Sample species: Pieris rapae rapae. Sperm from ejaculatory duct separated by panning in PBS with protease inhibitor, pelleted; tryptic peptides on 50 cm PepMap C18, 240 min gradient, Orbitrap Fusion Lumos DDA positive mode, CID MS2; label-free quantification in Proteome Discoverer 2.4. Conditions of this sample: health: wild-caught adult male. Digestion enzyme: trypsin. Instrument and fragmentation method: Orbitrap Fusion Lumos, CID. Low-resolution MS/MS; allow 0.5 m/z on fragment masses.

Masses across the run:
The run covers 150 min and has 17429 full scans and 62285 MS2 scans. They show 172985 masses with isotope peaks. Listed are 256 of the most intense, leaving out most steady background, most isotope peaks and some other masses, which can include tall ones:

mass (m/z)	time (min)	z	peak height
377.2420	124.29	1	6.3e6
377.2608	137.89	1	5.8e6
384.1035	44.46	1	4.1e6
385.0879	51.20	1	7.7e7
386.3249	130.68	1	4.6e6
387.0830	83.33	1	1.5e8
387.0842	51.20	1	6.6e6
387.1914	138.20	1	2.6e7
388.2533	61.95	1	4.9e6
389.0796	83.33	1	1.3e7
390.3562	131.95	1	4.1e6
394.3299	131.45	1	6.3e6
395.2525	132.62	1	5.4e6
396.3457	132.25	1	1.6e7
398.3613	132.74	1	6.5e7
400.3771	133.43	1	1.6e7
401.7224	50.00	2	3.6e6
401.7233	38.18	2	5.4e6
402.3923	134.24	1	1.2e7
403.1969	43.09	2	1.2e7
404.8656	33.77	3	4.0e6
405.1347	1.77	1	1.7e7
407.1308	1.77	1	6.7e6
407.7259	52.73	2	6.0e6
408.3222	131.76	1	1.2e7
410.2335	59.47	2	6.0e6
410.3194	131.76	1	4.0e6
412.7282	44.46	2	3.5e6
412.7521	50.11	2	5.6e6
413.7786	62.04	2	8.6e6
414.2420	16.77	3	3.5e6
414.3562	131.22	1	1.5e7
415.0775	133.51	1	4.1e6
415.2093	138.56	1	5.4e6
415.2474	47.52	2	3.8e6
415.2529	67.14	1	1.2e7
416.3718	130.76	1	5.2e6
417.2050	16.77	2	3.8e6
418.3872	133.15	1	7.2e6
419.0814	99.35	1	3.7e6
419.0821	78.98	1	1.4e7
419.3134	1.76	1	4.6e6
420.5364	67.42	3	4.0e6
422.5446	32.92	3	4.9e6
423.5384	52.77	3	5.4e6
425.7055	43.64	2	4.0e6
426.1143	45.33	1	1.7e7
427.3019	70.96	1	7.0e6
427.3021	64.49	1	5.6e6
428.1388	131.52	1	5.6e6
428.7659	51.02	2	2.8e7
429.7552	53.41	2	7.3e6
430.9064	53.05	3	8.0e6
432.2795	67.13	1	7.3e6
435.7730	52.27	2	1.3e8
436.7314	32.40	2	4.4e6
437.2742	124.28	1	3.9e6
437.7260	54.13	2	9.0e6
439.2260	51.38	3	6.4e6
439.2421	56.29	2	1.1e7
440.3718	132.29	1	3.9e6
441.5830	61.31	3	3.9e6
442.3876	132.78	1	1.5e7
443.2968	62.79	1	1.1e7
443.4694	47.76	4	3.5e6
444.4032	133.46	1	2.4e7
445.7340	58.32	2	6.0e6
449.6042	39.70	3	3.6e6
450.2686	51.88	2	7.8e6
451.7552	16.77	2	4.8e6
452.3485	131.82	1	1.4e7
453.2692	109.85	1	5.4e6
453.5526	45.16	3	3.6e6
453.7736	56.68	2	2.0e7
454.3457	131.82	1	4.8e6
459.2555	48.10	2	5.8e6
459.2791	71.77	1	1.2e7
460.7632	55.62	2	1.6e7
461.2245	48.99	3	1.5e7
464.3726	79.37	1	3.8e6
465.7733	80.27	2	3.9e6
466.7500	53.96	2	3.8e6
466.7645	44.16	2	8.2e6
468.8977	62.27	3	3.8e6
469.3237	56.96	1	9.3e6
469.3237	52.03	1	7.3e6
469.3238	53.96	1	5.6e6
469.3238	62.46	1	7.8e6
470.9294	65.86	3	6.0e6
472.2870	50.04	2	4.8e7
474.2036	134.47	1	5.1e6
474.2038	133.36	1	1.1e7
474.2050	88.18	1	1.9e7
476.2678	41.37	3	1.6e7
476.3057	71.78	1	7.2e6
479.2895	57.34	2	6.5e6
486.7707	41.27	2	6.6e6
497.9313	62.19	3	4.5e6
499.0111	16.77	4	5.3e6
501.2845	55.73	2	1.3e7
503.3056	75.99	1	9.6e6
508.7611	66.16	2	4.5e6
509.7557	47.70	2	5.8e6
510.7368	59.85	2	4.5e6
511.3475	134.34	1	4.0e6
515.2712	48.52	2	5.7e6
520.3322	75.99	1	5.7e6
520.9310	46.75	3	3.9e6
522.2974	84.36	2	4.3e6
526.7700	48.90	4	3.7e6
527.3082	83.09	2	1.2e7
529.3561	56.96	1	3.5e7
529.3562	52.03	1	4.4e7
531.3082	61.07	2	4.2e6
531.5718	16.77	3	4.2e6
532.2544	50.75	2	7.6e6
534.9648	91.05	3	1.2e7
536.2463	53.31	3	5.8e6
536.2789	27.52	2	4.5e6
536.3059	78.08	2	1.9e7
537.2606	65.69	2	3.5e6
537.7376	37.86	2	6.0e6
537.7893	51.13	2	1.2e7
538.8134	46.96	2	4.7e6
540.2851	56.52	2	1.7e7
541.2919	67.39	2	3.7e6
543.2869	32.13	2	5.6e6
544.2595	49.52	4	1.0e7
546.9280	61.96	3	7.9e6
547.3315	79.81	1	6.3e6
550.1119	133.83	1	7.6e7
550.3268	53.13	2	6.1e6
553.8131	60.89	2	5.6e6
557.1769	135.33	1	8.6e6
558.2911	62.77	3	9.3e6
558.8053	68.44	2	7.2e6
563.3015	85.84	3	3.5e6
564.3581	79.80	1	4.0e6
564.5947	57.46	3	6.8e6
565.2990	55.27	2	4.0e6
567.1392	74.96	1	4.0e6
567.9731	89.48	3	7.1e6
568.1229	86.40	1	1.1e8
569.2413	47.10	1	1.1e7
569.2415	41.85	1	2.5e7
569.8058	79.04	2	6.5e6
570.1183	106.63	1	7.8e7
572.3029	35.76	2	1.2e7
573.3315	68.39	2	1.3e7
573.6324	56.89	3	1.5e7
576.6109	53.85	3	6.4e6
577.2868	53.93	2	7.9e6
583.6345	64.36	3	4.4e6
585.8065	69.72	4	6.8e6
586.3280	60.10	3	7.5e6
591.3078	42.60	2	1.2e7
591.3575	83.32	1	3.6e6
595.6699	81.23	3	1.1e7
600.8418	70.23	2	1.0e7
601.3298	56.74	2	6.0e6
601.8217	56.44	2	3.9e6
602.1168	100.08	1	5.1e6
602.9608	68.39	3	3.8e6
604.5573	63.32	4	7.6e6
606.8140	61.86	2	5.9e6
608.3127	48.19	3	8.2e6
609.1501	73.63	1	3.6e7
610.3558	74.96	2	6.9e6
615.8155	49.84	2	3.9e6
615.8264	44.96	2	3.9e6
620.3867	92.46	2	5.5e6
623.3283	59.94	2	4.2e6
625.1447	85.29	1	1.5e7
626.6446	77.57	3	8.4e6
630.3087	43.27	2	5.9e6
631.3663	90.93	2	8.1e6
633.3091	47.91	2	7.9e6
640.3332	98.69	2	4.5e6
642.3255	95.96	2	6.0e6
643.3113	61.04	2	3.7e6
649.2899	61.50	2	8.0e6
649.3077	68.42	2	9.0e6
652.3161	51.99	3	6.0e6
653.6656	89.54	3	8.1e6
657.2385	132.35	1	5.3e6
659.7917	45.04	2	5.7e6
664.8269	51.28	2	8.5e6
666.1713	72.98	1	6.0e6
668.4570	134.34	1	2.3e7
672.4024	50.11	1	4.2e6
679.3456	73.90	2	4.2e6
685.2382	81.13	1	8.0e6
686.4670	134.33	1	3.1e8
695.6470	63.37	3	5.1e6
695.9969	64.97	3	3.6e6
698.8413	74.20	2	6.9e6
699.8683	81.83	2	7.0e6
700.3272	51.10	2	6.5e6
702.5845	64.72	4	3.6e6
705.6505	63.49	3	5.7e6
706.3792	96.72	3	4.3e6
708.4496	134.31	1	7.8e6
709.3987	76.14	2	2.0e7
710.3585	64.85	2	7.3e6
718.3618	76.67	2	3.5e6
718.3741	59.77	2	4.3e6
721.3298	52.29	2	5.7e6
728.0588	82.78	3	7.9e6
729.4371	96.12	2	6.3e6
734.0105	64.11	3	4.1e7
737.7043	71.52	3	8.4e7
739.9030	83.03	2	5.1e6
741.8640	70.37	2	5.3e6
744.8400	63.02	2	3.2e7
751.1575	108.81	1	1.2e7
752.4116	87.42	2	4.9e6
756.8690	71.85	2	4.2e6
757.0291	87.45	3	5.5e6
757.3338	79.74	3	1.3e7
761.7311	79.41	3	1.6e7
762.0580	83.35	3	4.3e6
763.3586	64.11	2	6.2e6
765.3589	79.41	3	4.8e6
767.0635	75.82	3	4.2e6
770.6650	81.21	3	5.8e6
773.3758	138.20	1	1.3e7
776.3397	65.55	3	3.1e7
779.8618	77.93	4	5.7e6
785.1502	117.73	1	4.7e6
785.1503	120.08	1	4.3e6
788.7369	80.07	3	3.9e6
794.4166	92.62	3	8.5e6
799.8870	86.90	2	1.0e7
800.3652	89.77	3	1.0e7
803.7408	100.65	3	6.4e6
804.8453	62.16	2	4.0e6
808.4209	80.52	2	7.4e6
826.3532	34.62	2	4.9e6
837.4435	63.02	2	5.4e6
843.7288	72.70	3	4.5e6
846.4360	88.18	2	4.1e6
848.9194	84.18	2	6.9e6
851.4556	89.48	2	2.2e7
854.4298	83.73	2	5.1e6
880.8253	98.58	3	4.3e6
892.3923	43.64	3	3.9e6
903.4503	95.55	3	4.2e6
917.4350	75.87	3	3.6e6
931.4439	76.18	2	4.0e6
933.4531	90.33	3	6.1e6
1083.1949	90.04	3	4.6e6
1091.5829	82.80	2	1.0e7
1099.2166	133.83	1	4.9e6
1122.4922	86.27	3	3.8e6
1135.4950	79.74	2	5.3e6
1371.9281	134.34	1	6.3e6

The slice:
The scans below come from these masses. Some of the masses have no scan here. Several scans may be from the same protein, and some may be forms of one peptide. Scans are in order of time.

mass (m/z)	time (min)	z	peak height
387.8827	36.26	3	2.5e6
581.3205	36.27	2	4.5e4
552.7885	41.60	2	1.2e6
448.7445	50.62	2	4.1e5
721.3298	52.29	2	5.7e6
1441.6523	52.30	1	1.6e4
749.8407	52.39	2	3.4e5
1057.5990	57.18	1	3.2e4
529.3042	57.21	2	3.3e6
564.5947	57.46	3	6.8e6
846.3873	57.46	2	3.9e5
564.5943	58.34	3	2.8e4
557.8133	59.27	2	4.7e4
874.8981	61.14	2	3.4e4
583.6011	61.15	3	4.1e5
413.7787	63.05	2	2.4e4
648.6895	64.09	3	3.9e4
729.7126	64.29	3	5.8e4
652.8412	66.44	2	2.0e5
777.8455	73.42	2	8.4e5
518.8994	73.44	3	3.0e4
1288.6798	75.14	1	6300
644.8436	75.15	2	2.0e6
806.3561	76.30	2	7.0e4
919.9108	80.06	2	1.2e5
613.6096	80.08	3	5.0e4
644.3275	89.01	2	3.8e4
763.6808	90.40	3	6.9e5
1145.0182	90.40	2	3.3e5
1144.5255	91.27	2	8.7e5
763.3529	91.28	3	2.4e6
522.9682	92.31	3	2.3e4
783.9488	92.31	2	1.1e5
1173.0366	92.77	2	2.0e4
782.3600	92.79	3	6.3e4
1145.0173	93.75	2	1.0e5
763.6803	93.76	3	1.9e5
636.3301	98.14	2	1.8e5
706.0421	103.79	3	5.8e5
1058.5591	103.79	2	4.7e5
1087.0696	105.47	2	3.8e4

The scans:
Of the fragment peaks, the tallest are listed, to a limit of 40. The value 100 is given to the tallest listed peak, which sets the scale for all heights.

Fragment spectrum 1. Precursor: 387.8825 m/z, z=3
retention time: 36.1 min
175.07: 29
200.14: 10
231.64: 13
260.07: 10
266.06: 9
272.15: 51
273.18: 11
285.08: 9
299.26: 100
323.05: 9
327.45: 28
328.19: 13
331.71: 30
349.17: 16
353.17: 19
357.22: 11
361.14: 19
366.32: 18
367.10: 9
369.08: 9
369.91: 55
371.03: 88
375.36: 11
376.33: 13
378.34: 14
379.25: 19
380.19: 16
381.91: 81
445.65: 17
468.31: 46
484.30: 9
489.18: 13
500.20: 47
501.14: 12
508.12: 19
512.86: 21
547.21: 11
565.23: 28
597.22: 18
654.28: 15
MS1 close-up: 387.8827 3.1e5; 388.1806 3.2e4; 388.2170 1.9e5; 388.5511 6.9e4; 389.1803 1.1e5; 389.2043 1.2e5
Explained peaks: 175.07: y1+; 272.15: y2+; 500.20: y4+; 597.22: y5+; 299.26: y5++; 654.28: y6+; 512.86: y9++; 266.06: b2+; 379.25: b3+; 565.23: b5+; 331.71: b6++; 445.65: b8++; 361.14: b3-H2O+; 547.21: b5-H2O+; 381.91: precursor-H2O+++; 501.14: y4+ 13C
ID: HKIEGPDLPR (prob. 0.99)
Protein: Uncharacterized protein (PMACD_LOCUS12373, A0A821VVD4, Pieris macdunnoughi)

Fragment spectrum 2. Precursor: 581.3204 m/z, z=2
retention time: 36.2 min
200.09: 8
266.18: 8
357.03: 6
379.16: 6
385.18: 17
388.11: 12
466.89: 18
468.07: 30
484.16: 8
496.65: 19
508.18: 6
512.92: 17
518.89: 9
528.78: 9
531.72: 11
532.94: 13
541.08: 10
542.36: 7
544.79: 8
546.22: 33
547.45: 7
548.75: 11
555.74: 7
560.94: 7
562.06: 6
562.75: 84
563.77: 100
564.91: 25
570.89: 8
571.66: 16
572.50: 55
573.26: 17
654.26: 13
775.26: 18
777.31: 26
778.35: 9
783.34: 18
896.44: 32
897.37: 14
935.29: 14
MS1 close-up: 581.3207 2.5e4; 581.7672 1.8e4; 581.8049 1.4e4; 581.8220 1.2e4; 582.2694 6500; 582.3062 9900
Same neutral mass as scan 1, at another charge and at about the same time. Recurring here: scan 1's b2+, b3+, y6+ and y9++.
Explained peaks: 385.18: y3+; 654.26: y6+; 783.34: y7+; 896.44: y8+; 512.92: y9++; 266.18: b2+; 379.16: b3+; 508.18: b4+; 777.31: b7+; 572.50: precursor-H2O++; 778.35: b7+ 13C; 897.37: y8+ 13C
ID: HKIEGPDLPR (prob. 0.99)
Protein: Uncharacterized protein (PMACD_LOCUS12373, A0A821VVD4, Pieris macdunnoughi)

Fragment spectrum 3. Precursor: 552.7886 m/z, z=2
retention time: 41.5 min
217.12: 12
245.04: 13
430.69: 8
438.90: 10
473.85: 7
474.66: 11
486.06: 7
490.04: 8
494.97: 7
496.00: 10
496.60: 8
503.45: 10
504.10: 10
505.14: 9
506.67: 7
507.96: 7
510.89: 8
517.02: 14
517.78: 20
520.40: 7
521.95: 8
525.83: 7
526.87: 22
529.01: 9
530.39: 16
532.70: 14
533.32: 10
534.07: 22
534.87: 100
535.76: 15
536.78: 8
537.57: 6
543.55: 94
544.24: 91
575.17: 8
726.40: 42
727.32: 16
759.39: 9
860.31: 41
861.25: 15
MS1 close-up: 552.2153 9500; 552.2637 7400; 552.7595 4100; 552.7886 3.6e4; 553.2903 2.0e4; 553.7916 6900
Explained peaks: 575.17: y5+; 759.39: y7+; 860.31: y8+; 430.69: y8++; 245.04: b2+; 530.39: b5+; 217.12: a2+; 543.55: precursor-H2O++; 861.25: y8+ 13C
ID: IMTAIQNGEK (prob. 0.90)
Protein: Uncharacterized protein (PMACD_LOCUS12373, A0A821VVD4, Pieris macdunnoughi)

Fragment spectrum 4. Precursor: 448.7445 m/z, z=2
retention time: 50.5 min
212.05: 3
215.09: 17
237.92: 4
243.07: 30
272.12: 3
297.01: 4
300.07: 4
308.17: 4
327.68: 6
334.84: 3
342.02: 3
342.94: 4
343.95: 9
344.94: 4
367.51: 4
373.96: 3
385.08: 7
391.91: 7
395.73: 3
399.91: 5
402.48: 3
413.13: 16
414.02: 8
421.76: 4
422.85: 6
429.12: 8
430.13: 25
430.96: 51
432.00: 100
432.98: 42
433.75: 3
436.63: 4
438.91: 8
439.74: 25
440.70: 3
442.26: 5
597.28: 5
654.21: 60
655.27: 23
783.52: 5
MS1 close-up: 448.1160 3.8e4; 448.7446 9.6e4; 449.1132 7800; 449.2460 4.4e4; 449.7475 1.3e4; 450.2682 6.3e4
Compared with scan 2, the neutral mass is about 265.15 Da lighter. The peaks in common include that scan's y3+ and y6+. Shifted by that mass: scan 2's b4+ to 243.07 (b2+ here).
Explained peaks: 385.08: y3+; 654.21: y6+; 327.68: y6++; 243.07: b2+; 300.07: b3+; 215.09: a2+; 439.74: precursor-H2O++; 655.27: y6+ 13C
ID: IEGPDLPR (prob. 0.75)
Protein: Uncharacterized protein (PMACD_LOCUS12373, A0A821VVD4, Pieris macdunnoughi), if the peptide is right

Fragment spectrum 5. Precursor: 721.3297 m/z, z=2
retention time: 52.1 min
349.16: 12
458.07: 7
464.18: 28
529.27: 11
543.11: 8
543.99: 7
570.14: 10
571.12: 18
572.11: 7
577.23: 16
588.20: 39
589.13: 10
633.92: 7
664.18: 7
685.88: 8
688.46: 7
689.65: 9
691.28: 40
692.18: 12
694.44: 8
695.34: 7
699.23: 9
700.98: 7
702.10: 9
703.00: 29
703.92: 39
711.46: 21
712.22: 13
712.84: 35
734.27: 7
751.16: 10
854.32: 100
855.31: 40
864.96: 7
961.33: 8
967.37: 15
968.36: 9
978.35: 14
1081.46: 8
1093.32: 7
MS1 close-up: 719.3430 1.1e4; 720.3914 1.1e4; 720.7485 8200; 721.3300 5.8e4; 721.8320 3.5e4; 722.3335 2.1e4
Explained peaks: 349.16: y3+; 464.18: y4+; 577.23: y5+; 691.28: y6+; 854.32: y7+; 967.37: y8+; 1081.46: y9+; 685.88: y12++; 588.20: b6+; 751.16: b7+; 978.35: b9+; 1093.32: b10+; 458.07: b5-NH3+; 570.14: b6-H2O+; 571.12: b6-NH3+; 734.27: b7-NH3+; 961.33: b9-NH3+; 572.11: b6-NH3+ 13C; 589.13: b6+ 13C; 692.18: y6+ 13C; 855.31: y7+ 13C; 968.36: y8+ 13C
ID: ASDSNIYNLDSSR (prob. 0.99)
Protein: Uncharacterized protein (PMACD_LOCUS12373, A0A821VVD4, Pieris macdunnoughi)

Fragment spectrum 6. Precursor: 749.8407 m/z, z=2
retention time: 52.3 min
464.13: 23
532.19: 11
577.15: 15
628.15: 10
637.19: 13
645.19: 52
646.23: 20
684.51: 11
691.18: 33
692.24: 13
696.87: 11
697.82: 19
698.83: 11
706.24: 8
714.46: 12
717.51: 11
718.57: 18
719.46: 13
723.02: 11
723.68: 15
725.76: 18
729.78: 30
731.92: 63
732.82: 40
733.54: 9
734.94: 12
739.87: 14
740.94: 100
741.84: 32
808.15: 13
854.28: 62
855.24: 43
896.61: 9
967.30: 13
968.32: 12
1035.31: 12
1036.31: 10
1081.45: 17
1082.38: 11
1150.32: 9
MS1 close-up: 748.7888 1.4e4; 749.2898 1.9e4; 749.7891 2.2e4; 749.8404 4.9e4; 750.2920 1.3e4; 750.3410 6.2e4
Compared with scan 5, the neutral mass is about 57.02 Da heavier. The peaks in common include that scan's y4+, y5+, y6+, y7+, y8+ and y9+. Moved by the same mass: scan 5's b6+ to 645.19, b7+ to 808.15, b9+ to 1035.31, b10+ to 1150.32.
Explained peaks: 464.13: y4+; 577.15: y5+; 691.18: y6+; 854.28: y7+; 967.30: y8+; 1081.45: y9+; 645.19: b6+; 808.15: b7+; 1035.31: b9+; 1150.32: b10+; 628.15: b6-NH3+; 532.19: b5+ or y9-H2O++; 740.94: precursor-H2O++; 646.23: b6+ 13C; 692.24: y6+ 13C; 855.24: y7+ 13C; 1036.31: b9+ 13C; 1082.38: y9+ 13C
ID: (+57.02)-ASDSNIYNLDSSR (prob. 0.55)
Protein: Uncharacterized protein (PMACD_LOCUS12373, A0A821VVD4, Pieris macdunnoughi), if the peptide is right

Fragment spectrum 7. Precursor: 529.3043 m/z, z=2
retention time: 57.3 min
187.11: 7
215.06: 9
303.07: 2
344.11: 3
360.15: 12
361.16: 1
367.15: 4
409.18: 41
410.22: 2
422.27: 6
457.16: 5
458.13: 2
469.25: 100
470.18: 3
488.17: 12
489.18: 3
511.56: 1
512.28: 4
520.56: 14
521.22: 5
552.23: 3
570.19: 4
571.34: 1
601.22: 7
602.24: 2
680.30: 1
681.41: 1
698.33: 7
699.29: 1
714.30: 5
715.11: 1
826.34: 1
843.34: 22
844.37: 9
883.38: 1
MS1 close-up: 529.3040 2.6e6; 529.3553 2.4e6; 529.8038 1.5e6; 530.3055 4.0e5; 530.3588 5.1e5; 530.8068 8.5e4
Explained peaks: 303.07: y2+; 360.15: y3+; 488.17: y4+; 601.22: y5+; 714.30: y6+; 843.34: y7+; 422.27: y7++; 215.06: b2+; 344.11: b3+; 457.16: b4+; 570.19: b5+; 698.33: b6+; 883.38: b8+; 552.23: b5-H2O+; 680.30: b6-H2O+; 187.11: a2+; 520.56: precursor-H2O++; 361.16: y3+ 13C; 458.13: b4+ 13C; 489.18: y4+ 13C; 571.34: b5+ 13C; 602.24: y5+ 13C; 699.29: b6+ 13C; 715.11: y6+ 13C; 844.37: y7+ 13C
ID: TIELLQGQR (prob. 0.99)
Protein: Uncharacterized protein (PMACD_LOCUS12373, A0A821VVD4, Pieris macdunnoughi)

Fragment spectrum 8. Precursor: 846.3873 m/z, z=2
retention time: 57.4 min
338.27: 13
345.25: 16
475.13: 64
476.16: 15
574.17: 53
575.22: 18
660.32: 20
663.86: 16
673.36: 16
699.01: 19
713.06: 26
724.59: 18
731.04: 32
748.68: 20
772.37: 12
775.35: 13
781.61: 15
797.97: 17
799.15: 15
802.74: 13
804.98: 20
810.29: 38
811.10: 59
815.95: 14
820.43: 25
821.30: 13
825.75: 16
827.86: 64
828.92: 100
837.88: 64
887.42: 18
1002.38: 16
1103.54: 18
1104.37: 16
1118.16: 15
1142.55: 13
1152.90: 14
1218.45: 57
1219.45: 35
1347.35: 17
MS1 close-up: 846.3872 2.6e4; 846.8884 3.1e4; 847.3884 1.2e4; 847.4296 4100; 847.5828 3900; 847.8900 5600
Explained peaks: 338.27: y2+; 475.13: y3+; 574.17: y4+; 673.36: y5+; 772.37: y6+; 887.42: y7+; 1002.38: y8+; 1103.54: y9+; 1218.45: y10+; 731.04: y12++; 476.16: y3+ 13C; 575.22: y4+ 13C; 1104.37: y9+ 13C; 1219.45: y10+ 13C
ID: C(+57.02)ALEDTDDVVVHYR (prob. 0.99)
Protein: Uncharacterized protein (PMACD_LOCUS12373, A0A821VVD4, Pieris macdunnoughi)

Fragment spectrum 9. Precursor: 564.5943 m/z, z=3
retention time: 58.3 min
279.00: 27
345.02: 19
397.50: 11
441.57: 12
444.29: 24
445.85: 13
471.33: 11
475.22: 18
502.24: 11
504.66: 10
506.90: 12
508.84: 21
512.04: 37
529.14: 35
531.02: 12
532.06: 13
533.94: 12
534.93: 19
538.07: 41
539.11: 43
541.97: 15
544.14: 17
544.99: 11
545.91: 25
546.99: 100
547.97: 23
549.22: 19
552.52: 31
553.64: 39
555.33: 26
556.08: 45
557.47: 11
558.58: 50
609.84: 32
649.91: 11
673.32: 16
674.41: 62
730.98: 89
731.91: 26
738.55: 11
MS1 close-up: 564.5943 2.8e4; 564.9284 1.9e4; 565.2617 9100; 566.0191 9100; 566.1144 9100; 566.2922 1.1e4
The same neutral mass as scan 8, at another charge. Shared peaks include that scan's y3+, y5+ and y12++.
Explained peaks: 475.22: y3+; 673.32: y5+; 444.29: y7++; 552.52: y9++; 609.84: y10++; 674.41: y11++; 730.98: y12++; 345.02: b3+; 558.58: precursor-H2O+++
ID: C(+57.02)ALEDTDDVVVHYR (prob. 0.99)
Protein: Uncharacterized protein (PMACD_LOCUS12373, A0A821VVD4, Pieris macdunnoughi)

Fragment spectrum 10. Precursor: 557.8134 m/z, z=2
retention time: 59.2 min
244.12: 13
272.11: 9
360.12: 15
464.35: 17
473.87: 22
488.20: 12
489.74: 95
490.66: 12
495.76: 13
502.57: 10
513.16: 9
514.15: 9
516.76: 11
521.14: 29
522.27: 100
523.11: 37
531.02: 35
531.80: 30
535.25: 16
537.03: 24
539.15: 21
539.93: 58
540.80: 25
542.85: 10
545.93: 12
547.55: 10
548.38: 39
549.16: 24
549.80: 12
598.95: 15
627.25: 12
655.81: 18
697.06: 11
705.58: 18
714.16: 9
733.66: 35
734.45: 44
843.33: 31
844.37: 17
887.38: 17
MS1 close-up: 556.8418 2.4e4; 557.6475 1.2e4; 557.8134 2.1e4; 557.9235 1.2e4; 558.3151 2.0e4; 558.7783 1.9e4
Explained peaks: 360.12: y3+; 488.20: y4+; 843.33: y7+; 272.11: b2+; 627.25: b5+; 244.12: a2+; 548.38: precursor-H2O++; 844.37: y7+ 13C
ID: (+57.02)-TIELLQGQR (prob. 0.35)
Protein: Uncharacterized protein (PMACD_LOCUS12373, A0A821VVD4, Pieris macdunnoughi), if the peptide is right

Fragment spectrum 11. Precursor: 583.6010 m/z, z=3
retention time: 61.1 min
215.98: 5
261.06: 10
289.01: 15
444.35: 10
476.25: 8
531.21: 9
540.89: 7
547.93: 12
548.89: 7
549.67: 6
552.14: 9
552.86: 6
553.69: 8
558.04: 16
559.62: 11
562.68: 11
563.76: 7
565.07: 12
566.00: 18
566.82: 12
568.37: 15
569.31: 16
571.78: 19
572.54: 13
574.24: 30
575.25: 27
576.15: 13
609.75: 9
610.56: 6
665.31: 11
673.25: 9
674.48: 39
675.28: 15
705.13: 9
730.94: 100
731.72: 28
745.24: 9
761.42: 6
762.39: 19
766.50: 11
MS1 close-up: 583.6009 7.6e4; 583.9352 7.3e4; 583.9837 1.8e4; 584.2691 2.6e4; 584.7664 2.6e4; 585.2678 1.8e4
Against scan 9, this peptide measures about 57.02 Da heavier. Recurring here: scan 9's y5+, y7++, y9++, y10++, y11++ and y12++.
Explained peaks: 574.24: y4+; 673.25: y5+; 444.35: y7++; 552.14: y9++; 609.75: y10++; 674.48: y11++; 730.94: y12++; 766.50: y13++; 289.01: b2+; 531.21: b4+; 261.06: a2+
ID: (+57.02)-C(+57.02)ALEDTDDVVVHYR (prob. 0.90)
Protein: Uncharacterized protein (PMACD_LOCUS12373, A0A821VVD4, Pieris macdunnoughi)

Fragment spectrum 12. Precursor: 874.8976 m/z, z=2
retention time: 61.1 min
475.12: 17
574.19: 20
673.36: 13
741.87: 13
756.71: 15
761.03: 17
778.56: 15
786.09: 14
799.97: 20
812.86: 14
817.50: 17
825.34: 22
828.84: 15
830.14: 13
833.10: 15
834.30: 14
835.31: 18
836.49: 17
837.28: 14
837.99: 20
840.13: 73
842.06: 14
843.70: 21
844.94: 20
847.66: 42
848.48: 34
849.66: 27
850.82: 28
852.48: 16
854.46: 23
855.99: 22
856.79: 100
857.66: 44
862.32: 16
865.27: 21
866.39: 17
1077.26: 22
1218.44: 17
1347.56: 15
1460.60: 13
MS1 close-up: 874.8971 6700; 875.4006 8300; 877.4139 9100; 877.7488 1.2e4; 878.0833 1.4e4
Explained peaks: 475.12: y3+; 574.19: y4+; 673.36: y5+; 1218.44: y10+; 1347.56: y11+; 1460.60: y12+; 862.32: b7+
ID: (+57.02)-C(+57.02)ALEDTDDVVVHYR (prob. 0.35)
Protein: Uncharacterized protein (PMACD_LOCUS12373, A0A821VVD4, Pieris macdunnoughi), if the peptide is right

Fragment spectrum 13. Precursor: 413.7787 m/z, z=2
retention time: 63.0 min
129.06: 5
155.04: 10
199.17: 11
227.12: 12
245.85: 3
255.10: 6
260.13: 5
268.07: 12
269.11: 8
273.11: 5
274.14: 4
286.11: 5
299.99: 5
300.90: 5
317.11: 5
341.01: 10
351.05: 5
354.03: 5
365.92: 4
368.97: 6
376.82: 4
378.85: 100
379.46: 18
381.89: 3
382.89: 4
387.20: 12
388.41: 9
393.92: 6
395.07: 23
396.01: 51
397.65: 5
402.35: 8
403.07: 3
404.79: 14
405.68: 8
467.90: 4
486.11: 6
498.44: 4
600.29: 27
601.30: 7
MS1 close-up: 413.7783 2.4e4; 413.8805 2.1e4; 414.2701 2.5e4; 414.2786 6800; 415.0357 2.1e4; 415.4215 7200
Explained peaks: 274.14: y2+; 387.20: y3+; 600.29: y5+; 227.12: b2+; 341.01: b3+; 199.17: a2+; 404.79: precursor-H2O++; 601.30: y5+ 13C
ID: LLNVIVR (prob. 0.90)
Protein: Uncharacterized protein (PMACD_LOCUS12373, A0A821VVD4, Pieris macdunnoughi)

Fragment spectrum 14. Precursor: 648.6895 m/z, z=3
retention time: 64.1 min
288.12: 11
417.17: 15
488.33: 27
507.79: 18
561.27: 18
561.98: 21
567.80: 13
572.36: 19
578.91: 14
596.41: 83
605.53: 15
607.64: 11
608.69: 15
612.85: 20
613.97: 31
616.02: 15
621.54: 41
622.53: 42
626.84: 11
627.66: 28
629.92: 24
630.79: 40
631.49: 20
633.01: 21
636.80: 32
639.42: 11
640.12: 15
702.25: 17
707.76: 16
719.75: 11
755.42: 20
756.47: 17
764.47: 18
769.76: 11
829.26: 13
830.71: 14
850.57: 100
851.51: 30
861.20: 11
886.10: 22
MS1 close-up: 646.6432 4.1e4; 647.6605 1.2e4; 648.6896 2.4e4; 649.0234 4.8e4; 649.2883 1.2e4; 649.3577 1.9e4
Explained peaks: 288.12: y2+; 488.33: y4+; 702.25: y6+; 707.76: y13++; 850.57: y16++; 572.36: b11++; 621.54: b12++; 417.17: y3+ or b4+; 764.47: y14++ or b15++; 829.26: b16++ or b8+
ID: IMTAIQNGEKGVTIAEIR (prob. 0.99)
Protein: Uncharacterized protein (PMACD_LOCUS12373, A0A821VVD4, Pieris macdunnoughi)

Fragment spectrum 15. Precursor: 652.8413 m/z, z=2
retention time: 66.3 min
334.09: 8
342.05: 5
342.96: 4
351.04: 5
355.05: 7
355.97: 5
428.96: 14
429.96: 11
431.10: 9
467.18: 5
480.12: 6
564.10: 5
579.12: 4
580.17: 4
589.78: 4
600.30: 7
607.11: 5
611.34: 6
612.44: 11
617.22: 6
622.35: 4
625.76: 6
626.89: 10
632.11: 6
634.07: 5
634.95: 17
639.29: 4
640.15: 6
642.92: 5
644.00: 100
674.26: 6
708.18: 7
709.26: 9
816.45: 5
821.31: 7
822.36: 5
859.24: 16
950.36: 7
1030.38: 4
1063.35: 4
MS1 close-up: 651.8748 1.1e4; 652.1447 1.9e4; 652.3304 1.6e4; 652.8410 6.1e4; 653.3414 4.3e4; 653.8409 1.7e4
Explained peaks: 351.04: y3+; 480.12: y4+; 821.31: y7+; 950.36: y8+; 334.09: y3-NH3+; 467.18: b4-NH3+; 709.26: b6-NH3+; 644.00: precursor-H2O++; 822.36: y7+ 13C
ID: QLLEIEVEGM(+15.99)K (prob. 0.99)
Protein: Uncharacterized protein (PMACD_LOCUS12373, A0A821VVD4, Pieris macdunnoughi)

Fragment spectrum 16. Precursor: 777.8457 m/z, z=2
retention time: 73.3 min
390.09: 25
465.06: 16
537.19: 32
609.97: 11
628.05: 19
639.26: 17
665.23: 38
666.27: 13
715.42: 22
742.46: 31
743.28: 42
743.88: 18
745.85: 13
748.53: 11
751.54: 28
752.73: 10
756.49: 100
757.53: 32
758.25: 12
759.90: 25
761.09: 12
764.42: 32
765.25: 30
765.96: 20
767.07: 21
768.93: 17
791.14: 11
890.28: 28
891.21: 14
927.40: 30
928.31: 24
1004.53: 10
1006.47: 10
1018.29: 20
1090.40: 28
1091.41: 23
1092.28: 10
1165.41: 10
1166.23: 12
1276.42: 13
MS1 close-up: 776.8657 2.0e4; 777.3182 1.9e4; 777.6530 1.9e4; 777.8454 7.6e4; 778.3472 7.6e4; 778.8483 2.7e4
Explained peaks: 390.09: y4+; 537.19: y5+; 665.23: y6+; 764.42: y7+; 927.40: y8+; 1090.40: y9+; 1276.42: y11+; 639.26: y11++; 465.06: b4+; 628.05: b5+; 791.14: b6+; 890.28: b7+; 1018.29: b8+; 1165.41: b9+; 768.93: precursor-H2O++; 666.27: y6+ 13C; 891.21: b7+ 13C; 1091.41: y9+ 13C
ID: DYGEYYVQFGSAR (prob. 0.99)
Protein: Uncharacterized protein (PMACD_LOCUS12373, A0A821VVD4, Pieris macdunnoughi)

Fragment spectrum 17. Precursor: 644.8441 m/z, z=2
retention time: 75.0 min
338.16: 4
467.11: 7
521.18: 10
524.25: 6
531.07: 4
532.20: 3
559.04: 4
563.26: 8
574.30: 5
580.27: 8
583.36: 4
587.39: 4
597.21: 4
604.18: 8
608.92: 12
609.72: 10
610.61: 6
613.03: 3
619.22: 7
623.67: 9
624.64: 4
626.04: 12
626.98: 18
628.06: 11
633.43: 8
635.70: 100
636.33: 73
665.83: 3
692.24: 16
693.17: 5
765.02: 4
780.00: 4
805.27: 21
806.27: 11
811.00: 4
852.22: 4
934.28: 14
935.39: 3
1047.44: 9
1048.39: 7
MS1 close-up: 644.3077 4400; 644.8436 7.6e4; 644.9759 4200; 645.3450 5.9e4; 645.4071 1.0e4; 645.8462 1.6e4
Explained peaks: 563.26: y5+; 692.24: y6+; 805.27: y7+; 934.28: y8+; 1047.44: y9+; 524.25: y9++; 597.21: b5+; 338.16: b3-NH3+; 467.11: b4-NH3+; 580.27: b5-NH3+; 635.70: precursor-H2O++; 693.17: y6+ 13C; 806.27: y7+ 13C; 935.39: y8+ 13C; 1048.39: y9+ 13C
ID: QLLEIEVEGMK (prob. 0.99)
Protein: Uncharacterized protein (PMACD_LOCUS12373, A0A821VVD4, Pieris macdunnoughi)

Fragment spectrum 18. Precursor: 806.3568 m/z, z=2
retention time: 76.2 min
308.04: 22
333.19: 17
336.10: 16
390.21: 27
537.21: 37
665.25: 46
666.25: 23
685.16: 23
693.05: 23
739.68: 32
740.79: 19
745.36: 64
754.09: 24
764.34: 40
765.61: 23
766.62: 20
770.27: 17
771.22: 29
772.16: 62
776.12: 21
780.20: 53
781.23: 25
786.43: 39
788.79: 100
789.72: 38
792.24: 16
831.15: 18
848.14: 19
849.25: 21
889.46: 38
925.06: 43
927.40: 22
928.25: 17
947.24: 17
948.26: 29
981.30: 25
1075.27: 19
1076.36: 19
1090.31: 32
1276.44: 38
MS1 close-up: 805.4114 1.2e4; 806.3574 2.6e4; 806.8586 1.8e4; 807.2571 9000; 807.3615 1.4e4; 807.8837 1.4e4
Relative to scan 16, this peptide measures about 57.02 Da heavier. The peaks in common include that scan's y4+, y5+, y6+, y7+, y8+, y9+ and y11+. Moved by the same mass: that scan's b5+ to 685.16, b6+ to 848.14, b7+ to 947.24, b8+ to 1075.27.
Explained peaks: 333.19: y3+; 390.21: y4+; 537.21: y5+; 665.25: y6+; 764.34: y7+; 927.40: y8+; 1090.31: y9+; 1276.44: y11+; 336.10: b2+; 685.16: b5+; 848.14: b6+; 947.24: b7+; 1075.27: b8+; 308.04: a2+; 666.25: y6+ 13C
ID: (+57.02)-DYGEYYVQFGSAR (prob. 0.65)
Protein: Uncharacterized protein (PMACD_LOCUS12373, A0A821VVD4, Pieris macdunnoughi), if the peptide is right

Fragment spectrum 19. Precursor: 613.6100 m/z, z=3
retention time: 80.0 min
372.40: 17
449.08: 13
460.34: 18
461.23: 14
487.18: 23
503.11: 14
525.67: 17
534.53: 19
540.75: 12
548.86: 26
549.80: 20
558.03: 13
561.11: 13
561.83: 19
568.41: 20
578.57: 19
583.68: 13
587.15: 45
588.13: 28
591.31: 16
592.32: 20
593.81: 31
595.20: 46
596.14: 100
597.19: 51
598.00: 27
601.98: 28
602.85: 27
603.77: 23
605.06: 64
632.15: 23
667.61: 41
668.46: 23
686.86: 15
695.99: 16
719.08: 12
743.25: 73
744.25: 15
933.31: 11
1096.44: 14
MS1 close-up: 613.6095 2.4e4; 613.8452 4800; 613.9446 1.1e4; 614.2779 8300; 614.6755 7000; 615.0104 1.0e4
Explained peaks: 449.08: y3+; 596.14: y4+; 743.25: y5+; 372.40: y5++; 632.15: y9++; 667.61: y10++; 933.31: b8+; 1096.44: b9+; 548.86: b9++; 695.99: b11++; 487.18: b4-H2O+; 686.86: b11-H2O++; 597.19: y4+ 13C; 744.25: y5+ 13C
ID: ELYVAENNYFFC(+57.02)NR (prob. 0.90)
Protein: Uncharacterized protein (PMACD_LOCUS12373, A0A821VVD4, Pieris macdunnoughi)

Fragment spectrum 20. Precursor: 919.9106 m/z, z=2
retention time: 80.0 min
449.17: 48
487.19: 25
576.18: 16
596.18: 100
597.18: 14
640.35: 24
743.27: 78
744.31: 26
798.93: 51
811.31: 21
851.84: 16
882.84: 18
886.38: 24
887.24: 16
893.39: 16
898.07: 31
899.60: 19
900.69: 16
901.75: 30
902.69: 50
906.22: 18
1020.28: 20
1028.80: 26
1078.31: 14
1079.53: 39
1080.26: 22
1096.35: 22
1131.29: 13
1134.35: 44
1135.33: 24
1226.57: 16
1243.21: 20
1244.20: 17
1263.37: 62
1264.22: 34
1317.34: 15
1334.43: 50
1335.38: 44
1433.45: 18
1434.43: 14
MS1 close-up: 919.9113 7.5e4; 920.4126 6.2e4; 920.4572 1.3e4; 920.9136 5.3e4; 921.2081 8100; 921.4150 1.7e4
Same neutral mass as scan 19, at another charge and at about the same time. Shared peaks include that scan's b9+, y3+, y4+ and y5+.
Explained peaks: 449.17: y3+; 596.18: y4+; 743.27: y5+; 906.22: y6+; 1020.28: y7+; 1134.35: y8+; 1263.37: y9+; 1334.43: y10+; 1433.45: y11+; 798.93: y12++; 576.18: b5+; 1096.35: b9+; 1317.34: y10-NH3+; 487.19: b4-H2O+; 1078.31: b9-H2O+; 597.18: y4+ 13C; 744.31: y5+ 13C; 1135.33: y8+ 13C; 1264.22: y9+ 13C; 1335.38: y10+ 13C; 1434.43: y11+ 13C
ID: ELYVAENNYFFC(+57.02)NR (prob. 0.99)
Protein: Uncharacterized protein (PMACD_LOCUS12373, A0A821VVD4, Pieris macdunnoughi)

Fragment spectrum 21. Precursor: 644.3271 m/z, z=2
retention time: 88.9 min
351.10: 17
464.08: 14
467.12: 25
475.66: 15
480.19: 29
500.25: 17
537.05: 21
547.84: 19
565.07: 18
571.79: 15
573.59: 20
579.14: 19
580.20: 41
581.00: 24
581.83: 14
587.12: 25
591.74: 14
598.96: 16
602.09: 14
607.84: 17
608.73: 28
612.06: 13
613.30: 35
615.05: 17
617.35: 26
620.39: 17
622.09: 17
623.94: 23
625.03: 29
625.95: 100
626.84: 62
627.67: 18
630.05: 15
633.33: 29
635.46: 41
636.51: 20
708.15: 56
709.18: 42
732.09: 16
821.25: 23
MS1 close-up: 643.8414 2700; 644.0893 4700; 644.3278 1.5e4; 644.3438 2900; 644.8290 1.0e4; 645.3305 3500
Compared with scan 15, this peptide measures about 17.03 Da lighter. Recurring here: scan 15's y3+, y4+ and y7+.
Explained peaks: 351.10: y3+; 480.19: y4+; 579.14: y5+; 708.15: y6+; 821.25: y7+; 475.66: y8++; 467.12: b4+; 580.20: b5+; 635.46: precursor-H2O++
ID: (-17.03)-QLLEIEVEGM(+15.99)K (prob. 0.99)
Protein: Uncharacterized protein (PMACD_LOCUS12373, A0A821VVD4, Pieris macdunnoughi)

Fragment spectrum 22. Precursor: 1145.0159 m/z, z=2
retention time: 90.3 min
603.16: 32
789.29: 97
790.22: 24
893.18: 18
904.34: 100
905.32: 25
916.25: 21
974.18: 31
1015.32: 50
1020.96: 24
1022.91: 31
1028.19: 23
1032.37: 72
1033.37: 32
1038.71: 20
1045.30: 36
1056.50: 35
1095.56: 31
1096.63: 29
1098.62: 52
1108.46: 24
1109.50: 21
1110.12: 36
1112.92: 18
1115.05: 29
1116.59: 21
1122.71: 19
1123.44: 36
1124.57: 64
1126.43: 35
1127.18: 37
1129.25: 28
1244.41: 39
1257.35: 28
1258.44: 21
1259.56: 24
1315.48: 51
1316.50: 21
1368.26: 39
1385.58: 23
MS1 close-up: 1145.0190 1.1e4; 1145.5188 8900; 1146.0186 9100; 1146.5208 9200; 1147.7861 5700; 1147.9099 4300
Explained peaks: 603.16: y5+; 789.29: y7+; 904.34: y8+; 1032.37: y9+; 1244.41: y11+; 1315.48: y12+; 974.18: b8+; 1045.30: b9+; 1257.35: b11+; 1385.58: b12+; 1028.19: b9-NH3+; 790.22: y7+ 13C; 905.32: y8+ 13C; 1033.37: y9+ 13C; 1258.44: b11+ 13C; 1316.50: y12+ 13C
ID: TQDFGDYFAVIQN(+0.98)GEGLEER (prob. 0.90)
Protein: Uncharacterized protein (PMACD_LOCUS12373, A0A821VVD4, Pieris macdunnoughi)

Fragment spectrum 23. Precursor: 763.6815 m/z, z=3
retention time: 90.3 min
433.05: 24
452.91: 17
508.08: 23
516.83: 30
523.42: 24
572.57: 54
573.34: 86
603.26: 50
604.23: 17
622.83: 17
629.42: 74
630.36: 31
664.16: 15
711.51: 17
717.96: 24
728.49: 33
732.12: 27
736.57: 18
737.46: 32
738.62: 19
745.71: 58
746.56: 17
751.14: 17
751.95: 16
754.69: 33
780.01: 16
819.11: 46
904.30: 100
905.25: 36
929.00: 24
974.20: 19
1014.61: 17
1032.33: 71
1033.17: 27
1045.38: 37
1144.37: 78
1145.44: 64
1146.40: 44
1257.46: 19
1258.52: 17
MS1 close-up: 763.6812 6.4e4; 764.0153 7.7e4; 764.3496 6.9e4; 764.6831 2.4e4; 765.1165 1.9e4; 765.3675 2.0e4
Same neutral mass as scan 22, in a different charge state and at about the same time. Recurring here: that scan's b8+, b9+, b11+, y5+, y8+ and y9+.
Explained peaks: 433.05: y3+; 603.26: y5+; 904.30: y8+; 1032.33: y9+; 516.83: y9++; 573.34: y10++; 622.83: y11++; 664.16: b6+; 974.20: b8+; 1045.38: b9+; 1144.37: b10+; 572.57: b10++; 1257.46: b11+; 629.42: b11++; 751.14: b13++; 929.00: b17++; 732.12: y6+ or y13++; 604.23: y5+ 13C; 905.25: y8+ 13C; 1033.17: y9+ 13C; 1258.52: b11+ 13C
ID: TQDFGDYFAVIQN(+0.98)GEGLEER (prob. 0.90)
Protein: Uncharacterized protein (PMACD_LOCUS12373, A0A821VVD4, Pieris macdunnoughi)

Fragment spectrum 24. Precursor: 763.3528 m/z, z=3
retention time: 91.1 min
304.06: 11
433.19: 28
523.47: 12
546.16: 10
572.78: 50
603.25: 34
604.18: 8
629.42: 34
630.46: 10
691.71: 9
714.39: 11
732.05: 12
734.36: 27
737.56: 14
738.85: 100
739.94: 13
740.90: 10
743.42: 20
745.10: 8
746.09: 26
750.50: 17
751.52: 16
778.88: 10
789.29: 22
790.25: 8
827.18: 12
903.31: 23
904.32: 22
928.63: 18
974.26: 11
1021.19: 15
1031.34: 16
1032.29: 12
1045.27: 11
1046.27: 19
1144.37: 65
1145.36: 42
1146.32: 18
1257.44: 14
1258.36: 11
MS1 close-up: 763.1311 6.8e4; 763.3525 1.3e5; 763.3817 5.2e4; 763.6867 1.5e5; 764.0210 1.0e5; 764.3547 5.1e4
Relative to scan 22, this peptide measures about 0.98 Da lighter. The peaks in common include scan 22's b8+, b9+, b11+, y5+ and y7+.
Explained peaks: 304.06: y2+; 433.19: y3+; 546.16: y4+; 603.25: y5+; 789.29: y7+; 903.31: y8+; 1031.34: y9+; 827.18: b7+; 974.26: b8+; 1045.27: b9+; 1257.44: b11+; 629.42: b11++; 750.50: b13++; 778.88: b14++; 928.63: b17++; 572.78: y10++ or b10++; 1144.37: b10+ or y10+; 604.18: y5+ 13C; 790.25: y7+ 13C; 1032.29: y9+ 13C; 1258.36: b11+ 13C
ID: TQDFGDYFAVIQNGEGLEER (prob. 0.99)
Protein: Uncharacterized protein (PMACD_LOCUS12373, A0A821VVD4, Pieris macdunnoughi)

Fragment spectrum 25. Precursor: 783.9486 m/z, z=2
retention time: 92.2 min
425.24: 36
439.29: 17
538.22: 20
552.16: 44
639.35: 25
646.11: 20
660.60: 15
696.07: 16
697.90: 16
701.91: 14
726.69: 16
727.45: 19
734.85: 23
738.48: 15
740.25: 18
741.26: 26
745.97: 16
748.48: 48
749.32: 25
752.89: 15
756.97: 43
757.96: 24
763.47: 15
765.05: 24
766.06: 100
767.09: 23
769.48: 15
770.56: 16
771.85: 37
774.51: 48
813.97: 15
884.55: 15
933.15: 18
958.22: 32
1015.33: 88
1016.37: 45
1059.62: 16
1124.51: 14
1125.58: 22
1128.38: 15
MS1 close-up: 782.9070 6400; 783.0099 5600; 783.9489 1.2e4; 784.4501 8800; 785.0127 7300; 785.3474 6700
Explained peaks: 425.24: y3+; 538.22: y4+; 639.35: y5+; 740.25: y6+; 958.22: y8+; 1015.33: y9+; 1128.38: y10+; 727.45: y13++; 439.29: b4+; 552.16: b5+; 1124.51: b11-H2O+; 774.51: precursor-H2O++; 1016.37: y9+ 13C
ID: LVILLGSMTTISYR (prob. 0.99)
Protein: Uncharacterized protein (PMACD_LOCUS12373, A0A821VVD4, Pieris macdunnoughi)

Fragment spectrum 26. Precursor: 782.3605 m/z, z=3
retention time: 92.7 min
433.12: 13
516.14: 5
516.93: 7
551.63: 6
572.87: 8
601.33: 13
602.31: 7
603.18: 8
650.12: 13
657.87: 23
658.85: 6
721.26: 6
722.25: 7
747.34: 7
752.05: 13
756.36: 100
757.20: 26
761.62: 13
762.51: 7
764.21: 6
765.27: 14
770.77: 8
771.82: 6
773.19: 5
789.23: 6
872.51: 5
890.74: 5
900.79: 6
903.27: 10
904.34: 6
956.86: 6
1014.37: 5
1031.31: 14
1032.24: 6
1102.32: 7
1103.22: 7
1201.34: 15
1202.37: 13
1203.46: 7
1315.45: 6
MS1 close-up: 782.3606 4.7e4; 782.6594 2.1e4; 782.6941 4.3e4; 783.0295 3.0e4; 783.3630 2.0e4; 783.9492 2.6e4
Explained peaks: 433.12: y3+; 603.18: y5+; 789.23: y7+; 903.27: y8+; 572.87: y10++; 721.26: b6+; 1102.32: b9+; 1201.34: b10+; 601.33: b10++; 956.86: b17++; 657.87: y12++ or b11++; 1031.31: b8+ or y9+; 904.34: y8+ 13C; 1202.37: b10+ 13C
ID: (+57.02)-TQDFGDYFAVIQNGEGLEER (prob. 0.35)
Protein: Uncharacterized protein (PMACD_LOCUS12373, A0A821VVD4, Pieris macdunnoughi), if the peptide is right

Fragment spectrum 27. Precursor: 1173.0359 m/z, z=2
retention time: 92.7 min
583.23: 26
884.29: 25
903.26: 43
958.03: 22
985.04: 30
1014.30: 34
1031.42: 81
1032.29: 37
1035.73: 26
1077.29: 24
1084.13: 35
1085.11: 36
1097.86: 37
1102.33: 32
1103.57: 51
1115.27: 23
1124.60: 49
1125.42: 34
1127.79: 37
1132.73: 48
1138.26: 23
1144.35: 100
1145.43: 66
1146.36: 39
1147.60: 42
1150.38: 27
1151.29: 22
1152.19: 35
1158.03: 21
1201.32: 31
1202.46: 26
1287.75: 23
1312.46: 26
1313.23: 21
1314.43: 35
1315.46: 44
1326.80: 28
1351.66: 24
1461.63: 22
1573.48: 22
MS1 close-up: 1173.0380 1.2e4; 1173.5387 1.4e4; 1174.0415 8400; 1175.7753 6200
Explained peaks: 903.26: y8+; 1031.42: y9+; 1144.35: y10+; 1461.63: y13+; 884.29: b7+; 1102.33: b9+; 1201.32: b10+; 1014.30: b8-NH3+ or y9-NH3+; 1314.43: y12+ or b11+; 1032.29: y9+ 13C; 1145.43: y10+ 13C; 1202.46: b10+ 13C
ID: (+57.02)-TQDFGDYFAVIQNGEGLEER (prob. 0.40)
Protein: Uncharacterized protein (PMACD_LOCUS12373, A0A821VVD4, Pieris macdunnoughi), if the peptide is right

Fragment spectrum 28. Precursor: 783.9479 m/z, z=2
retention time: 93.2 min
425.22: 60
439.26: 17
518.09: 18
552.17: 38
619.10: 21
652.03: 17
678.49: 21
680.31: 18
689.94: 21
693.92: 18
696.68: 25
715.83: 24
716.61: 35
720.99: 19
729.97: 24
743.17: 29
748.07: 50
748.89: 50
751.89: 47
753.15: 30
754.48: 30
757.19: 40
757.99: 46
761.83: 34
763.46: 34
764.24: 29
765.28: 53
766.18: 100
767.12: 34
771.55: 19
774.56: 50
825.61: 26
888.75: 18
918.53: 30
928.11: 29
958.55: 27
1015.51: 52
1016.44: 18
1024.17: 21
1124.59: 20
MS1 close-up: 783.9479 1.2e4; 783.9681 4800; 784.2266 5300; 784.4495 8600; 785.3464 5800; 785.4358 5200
Same precursor as scan 25. The peaks in common include scan 25's b4+, y3+, y8+ and y9+.
Explained peaks: 425.22: y3+; 958.55: y8+; 1015.51: y9+; 439.26: b4+; 696.68: b7+; 678.49: b7-H2O+; 1124.59: b11-H2O+; 774.56: precursor-H2O++; 1016.44: y9+ 13C
ID: LVILLGSMTTISYR (prob. 0.90)
Protein: Uncharacterized protein (PMACD_LOCUS12373, A0A821VVD4, Pieris macdunnoughi)

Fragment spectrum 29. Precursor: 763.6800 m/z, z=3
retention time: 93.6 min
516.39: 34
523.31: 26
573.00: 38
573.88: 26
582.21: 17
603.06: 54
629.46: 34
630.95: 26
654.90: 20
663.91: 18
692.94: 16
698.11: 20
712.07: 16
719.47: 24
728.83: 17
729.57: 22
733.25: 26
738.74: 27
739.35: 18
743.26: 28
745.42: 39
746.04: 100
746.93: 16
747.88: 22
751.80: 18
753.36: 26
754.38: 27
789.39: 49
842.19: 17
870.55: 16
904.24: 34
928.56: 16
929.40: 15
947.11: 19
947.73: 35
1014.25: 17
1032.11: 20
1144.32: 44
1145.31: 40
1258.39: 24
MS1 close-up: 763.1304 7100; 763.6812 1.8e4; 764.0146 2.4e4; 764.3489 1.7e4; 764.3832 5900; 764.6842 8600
The same neutral mass as scan 22, in a different charge state, but 3 min later. Recurring here: that scan's y5+, y7+, y8+ and y9+.
Explained peaks: 603.06: y5+; 789.39: y7+; 904.24: y8+; 1032.11: y9+; 663.91: b6+; 1144.32: b10+; 629.46: b11++; 1014.25: y9-H2O+; 573.00: y10++ or b10++
ID: TQDFGDYFAVIQN(+0.98)GEGLEER (prob. 0.90)
Protein: Uncharacterized protein (PMACD_LOCUS12373, A0A821VVD4, Pieris macdunnoughi)

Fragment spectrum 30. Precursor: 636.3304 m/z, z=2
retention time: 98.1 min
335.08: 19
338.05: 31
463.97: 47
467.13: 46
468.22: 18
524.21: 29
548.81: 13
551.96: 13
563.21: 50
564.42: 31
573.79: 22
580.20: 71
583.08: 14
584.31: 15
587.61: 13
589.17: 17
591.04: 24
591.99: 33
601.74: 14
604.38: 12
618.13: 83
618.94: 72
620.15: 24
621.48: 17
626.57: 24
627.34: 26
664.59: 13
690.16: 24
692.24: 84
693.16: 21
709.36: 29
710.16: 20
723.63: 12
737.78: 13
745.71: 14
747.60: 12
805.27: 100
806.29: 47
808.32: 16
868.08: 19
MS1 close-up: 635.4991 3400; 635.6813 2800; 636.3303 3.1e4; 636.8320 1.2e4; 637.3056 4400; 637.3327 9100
Against scan 21, the neutral mass is about 15.99 Da lighter. Shared peaks include scan 21's b4+ and b5+. Moved by the same mass: that scan's y3+ to 335.08, y4+ to 463.97, y5+ to 563.21, y6+ to 692.24, y7+ to 805.27.
Explained peaks: 335.08: y3+; 463.97: y4+; 563.21: y5+; 692.24: y6+; 805.27: y7+; 524.21: y9++; 338.05: b3+; 467.13: b4+; 580.20: b5+; 709.36: b6+; 808.32: b7+; 627.34: precursor-H2O++; 468.22: b4+ 13C; 693.16: y6+ 13C; 806.29: y7+ 13C
ID: (-17.03)-QLLEIEVEGMK (prob. 0.99)
Protein: Uncharacterized protein (PMACD_LOCUS12373, A0A821VVD4, Pieris macdunnoughi)

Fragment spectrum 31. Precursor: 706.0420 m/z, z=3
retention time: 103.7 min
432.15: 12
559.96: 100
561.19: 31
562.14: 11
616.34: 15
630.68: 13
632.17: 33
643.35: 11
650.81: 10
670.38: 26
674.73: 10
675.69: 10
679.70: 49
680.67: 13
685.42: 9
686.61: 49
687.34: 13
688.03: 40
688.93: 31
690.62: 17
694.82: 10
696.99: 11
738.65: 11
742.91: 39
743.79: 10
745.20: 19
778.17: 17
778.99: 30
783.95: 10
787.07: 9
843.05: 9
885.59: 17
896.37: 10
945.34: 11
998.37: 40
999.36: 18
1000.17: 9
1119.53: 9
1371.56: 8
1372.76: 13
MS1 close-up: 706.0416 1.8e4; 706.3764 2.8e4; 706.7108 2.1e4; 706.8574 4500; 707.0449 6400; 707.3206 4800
Explained peaks: 432.15: y3+; 632.17: y5+; 745.20: y6+; 559.96: y9++; 616.34: y10++; 643.35: b6+; 885.59: b8+; 998.37: b9+; 1371.56: b12+; 686.61: b12++; 742.91: b13++; 843.05: b15++; 999.36: b9+ 13C
ID: VDVLSEELLPYIIAEQER (prob. 0.90)
Protein: Uncharacterized protein (PMACD_LOCUS12373, A0A821VVD4, Pieris macdunnoughi)

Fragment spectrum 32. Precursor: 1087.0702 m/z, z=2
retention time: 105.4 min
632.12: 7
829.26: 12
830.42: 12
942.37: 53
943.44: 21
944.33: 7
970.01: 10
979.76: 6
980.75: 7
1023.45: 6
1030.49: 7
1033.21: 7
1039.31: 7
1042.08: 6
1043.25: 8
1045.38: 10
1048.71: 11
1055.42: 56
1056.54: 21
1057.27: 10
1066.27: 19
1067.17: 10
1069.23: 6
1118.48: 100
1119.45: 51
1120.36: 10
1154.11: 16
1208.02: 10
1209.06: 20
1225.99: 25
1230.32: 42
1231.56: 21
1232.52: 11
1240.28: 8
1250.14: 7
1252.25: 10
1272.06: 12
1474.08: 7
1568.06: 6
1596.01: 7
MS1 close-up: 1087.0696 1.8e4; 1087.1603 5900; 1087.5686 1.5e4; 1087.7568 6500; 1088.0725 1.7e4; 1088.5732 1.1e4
Explained peaks: none made
ID: not identified

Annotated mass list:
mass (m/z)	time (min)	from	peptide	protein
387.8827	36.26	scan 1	HKIEGPDLPR	Uncharacterized protein (A0A821VVD4)
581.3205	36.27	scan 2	HKIEGPDLPR	Uncharacterized protein (A0A821VVD4)
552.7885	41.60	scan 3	IMTAIQNGEK	Uncharacterized protein (A0A821VVD4)
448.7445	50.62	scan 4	IEGPDLPR (uncertain)	Uncharacterized protein (A0A821VVD4), if the peptide is right
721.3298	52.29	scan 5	ASDSNIYNLDSSR	Uncharacterized protein (A0A821VVD4)
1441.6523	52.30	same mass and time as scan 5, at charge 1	ASDSNIYNLDSSR	Uncharacterized protein (A0A821VVD4)
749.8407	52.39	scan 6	(+57.02)-ASDSNIYNLDSSR (uncertain)	Uncharacterized protein (A0A821VVD4), if the peptide is right
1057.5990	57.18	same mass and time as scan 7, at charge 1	TIELLQGQR	Uncharacterized protein (A0A821VVD4)
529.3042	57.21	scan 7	TIELLQGQR	Uncharacterized protein (A0A821VVD4)
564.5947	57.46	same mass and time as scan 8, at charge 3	C(+57.02)ALEDTDDVVVHYR	Uncharacterized protein (A0A821VVD4)
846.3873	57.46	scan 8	C(+57.02)ALEDTDDVVVHYR	Uncharacterized protein (A0A821VVD4)
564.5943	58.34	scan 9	C(+57.02)ALEDTDDVVVHYR	Uncharacterized protein (A0A821VVD4)
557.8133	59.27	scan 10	(+57.02)-TIELLQGQR (only a guess)	Uncharacterized protein (A0A821VVD4), if the peptide is right
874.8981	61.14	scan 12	(+57.02)-C(+57.02)ALEDTDDVVVHYR (only a guess)	Uncharacterized protein (A0A821VVD4), if the peptide is right
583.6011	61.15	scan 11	(+57.02)-C(+57.02)ALEDTDDVVVHYR	Uncharacterized protein (A0A821VVD4)
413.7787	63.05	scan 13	LLNVIVR	Uncharacterized protein (A0A821VVD4)
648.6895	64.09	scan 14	IMTAIQNGEKGVTIAEIR	Uncharacterized protein (A0A821VVD4)
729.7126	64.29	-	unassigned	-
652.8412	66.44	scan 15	QLLEIEVEGM(+15.99)K	Uncharacterized protein (A0A821VVD4)
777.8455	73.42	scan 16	DYGEYYVQFGSAR	Uncharacterized protein (A0A821VVD4)
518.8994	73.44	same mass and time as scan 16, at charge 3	DYGEYYVQFGSAR	Uncharacterized protein (A0A821VVD4)
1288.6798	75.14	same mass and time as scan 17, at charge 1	QLLEIEVEGMK	Uncharacterized protein (A0A821VVD4)
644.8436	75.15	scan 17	QLLEIEVEGMK	Uncharacterized protein (A0A821VVD4)
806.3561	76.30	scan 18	(+57.02)-DYGEYYVQFGSAR (uncertain)	Uncharacterized protein (A0A821VVD4), if the peptide is right
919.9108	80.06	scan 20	ELYVAENNYFFC(+57.02)NR	Uncharacterized protein (A0A821VVD4)
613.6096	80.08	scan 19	ELYVAENNYFFC(+57.02)NR	Uncharacterized protein (A0A821VVD4)
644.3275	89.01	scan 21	(-17.03)-QLLEIEVEGM(+15.99)K	Uncharacterized protein (A0A821VVD4)
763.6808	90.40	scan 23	TQDFGDYFAVIQN(+0.98)GEGLEER	Uncharacterized protein (A0A821VVD4)
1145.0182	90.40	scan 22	TQDFGDYFAVIQN(+0.98)GEGLEER	Uncharacterized protein (A0A821VVD4)
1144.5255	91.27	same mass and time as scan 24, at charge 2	TQDFGDYFAVIQNGEGLEER	Uncharacterized protein (A0A821VVD4)
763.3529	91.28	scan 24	TQDFGDYFAVIQNGEGLEER	Uncharacterized protein (A0A821VVD4)
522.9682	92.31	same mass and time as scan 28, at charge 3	LVILLGSMTTISYR	Uncharacterized protein (A0A821VVD4)
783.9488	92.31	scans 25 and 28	LVILLGSMTTISYR	Uncharacterized protein (A0A821VVD4)
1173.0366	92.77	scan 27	(+57.02)-TQDFGDYFAVIQNGEGLEER (only a guess)	Uncharacterized protein (A0A821VVD4), if the peptide is right
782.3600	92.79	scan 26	(+57.02)-TQDFGDYFAVIQNGEGLEER (only a guess)	Uncharacterized protein (A0A821VVD4), if the peptide is right
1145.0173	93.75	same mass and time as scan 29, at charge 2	TQDFGDYFAVIQN(+0.98)GEGLEER	Uncharacterized protein (A0A821VVD4)
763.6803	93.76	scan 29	TQDFGDYFAVIQN(+0.98)GEGLEER	Uncharacterized protein (A0A821VVD4)
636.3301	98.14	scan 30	(-17.03)-QLLEIEVEGMK	Uncharacterized protein (A0A821VVD4)
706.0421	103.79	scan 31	VDVLSEELLPYIIAEQER	Uncharacterized protein (A0A821VVD4)
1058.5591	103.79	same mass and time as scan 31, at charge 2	VDVLSEELLPYIIAEQER	Uncharacterized protein (A0A821VVD4)
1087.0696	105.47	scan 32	unassigned	-

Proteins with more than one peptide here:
- Scans 1, 2, 3, 5, 7, 8, 9, 11, 13, 14, 15, 16, 17, 19, 20, 21, 22, 23, 24, 25, 28, 29, 30 and 31: 13 peptides of Uncharacterized protein (PMACD_LOCUS12373, A0A821VVD4, Pieris macdunnoughi). These scans cover residues 58-75, 83-100, 153-176, 199-212, 338-350, 359-381, 396-415 and 426-456 of its 666 residues. Scans 4, 6, 10, 12, 18, 26 and 27 may belong here too.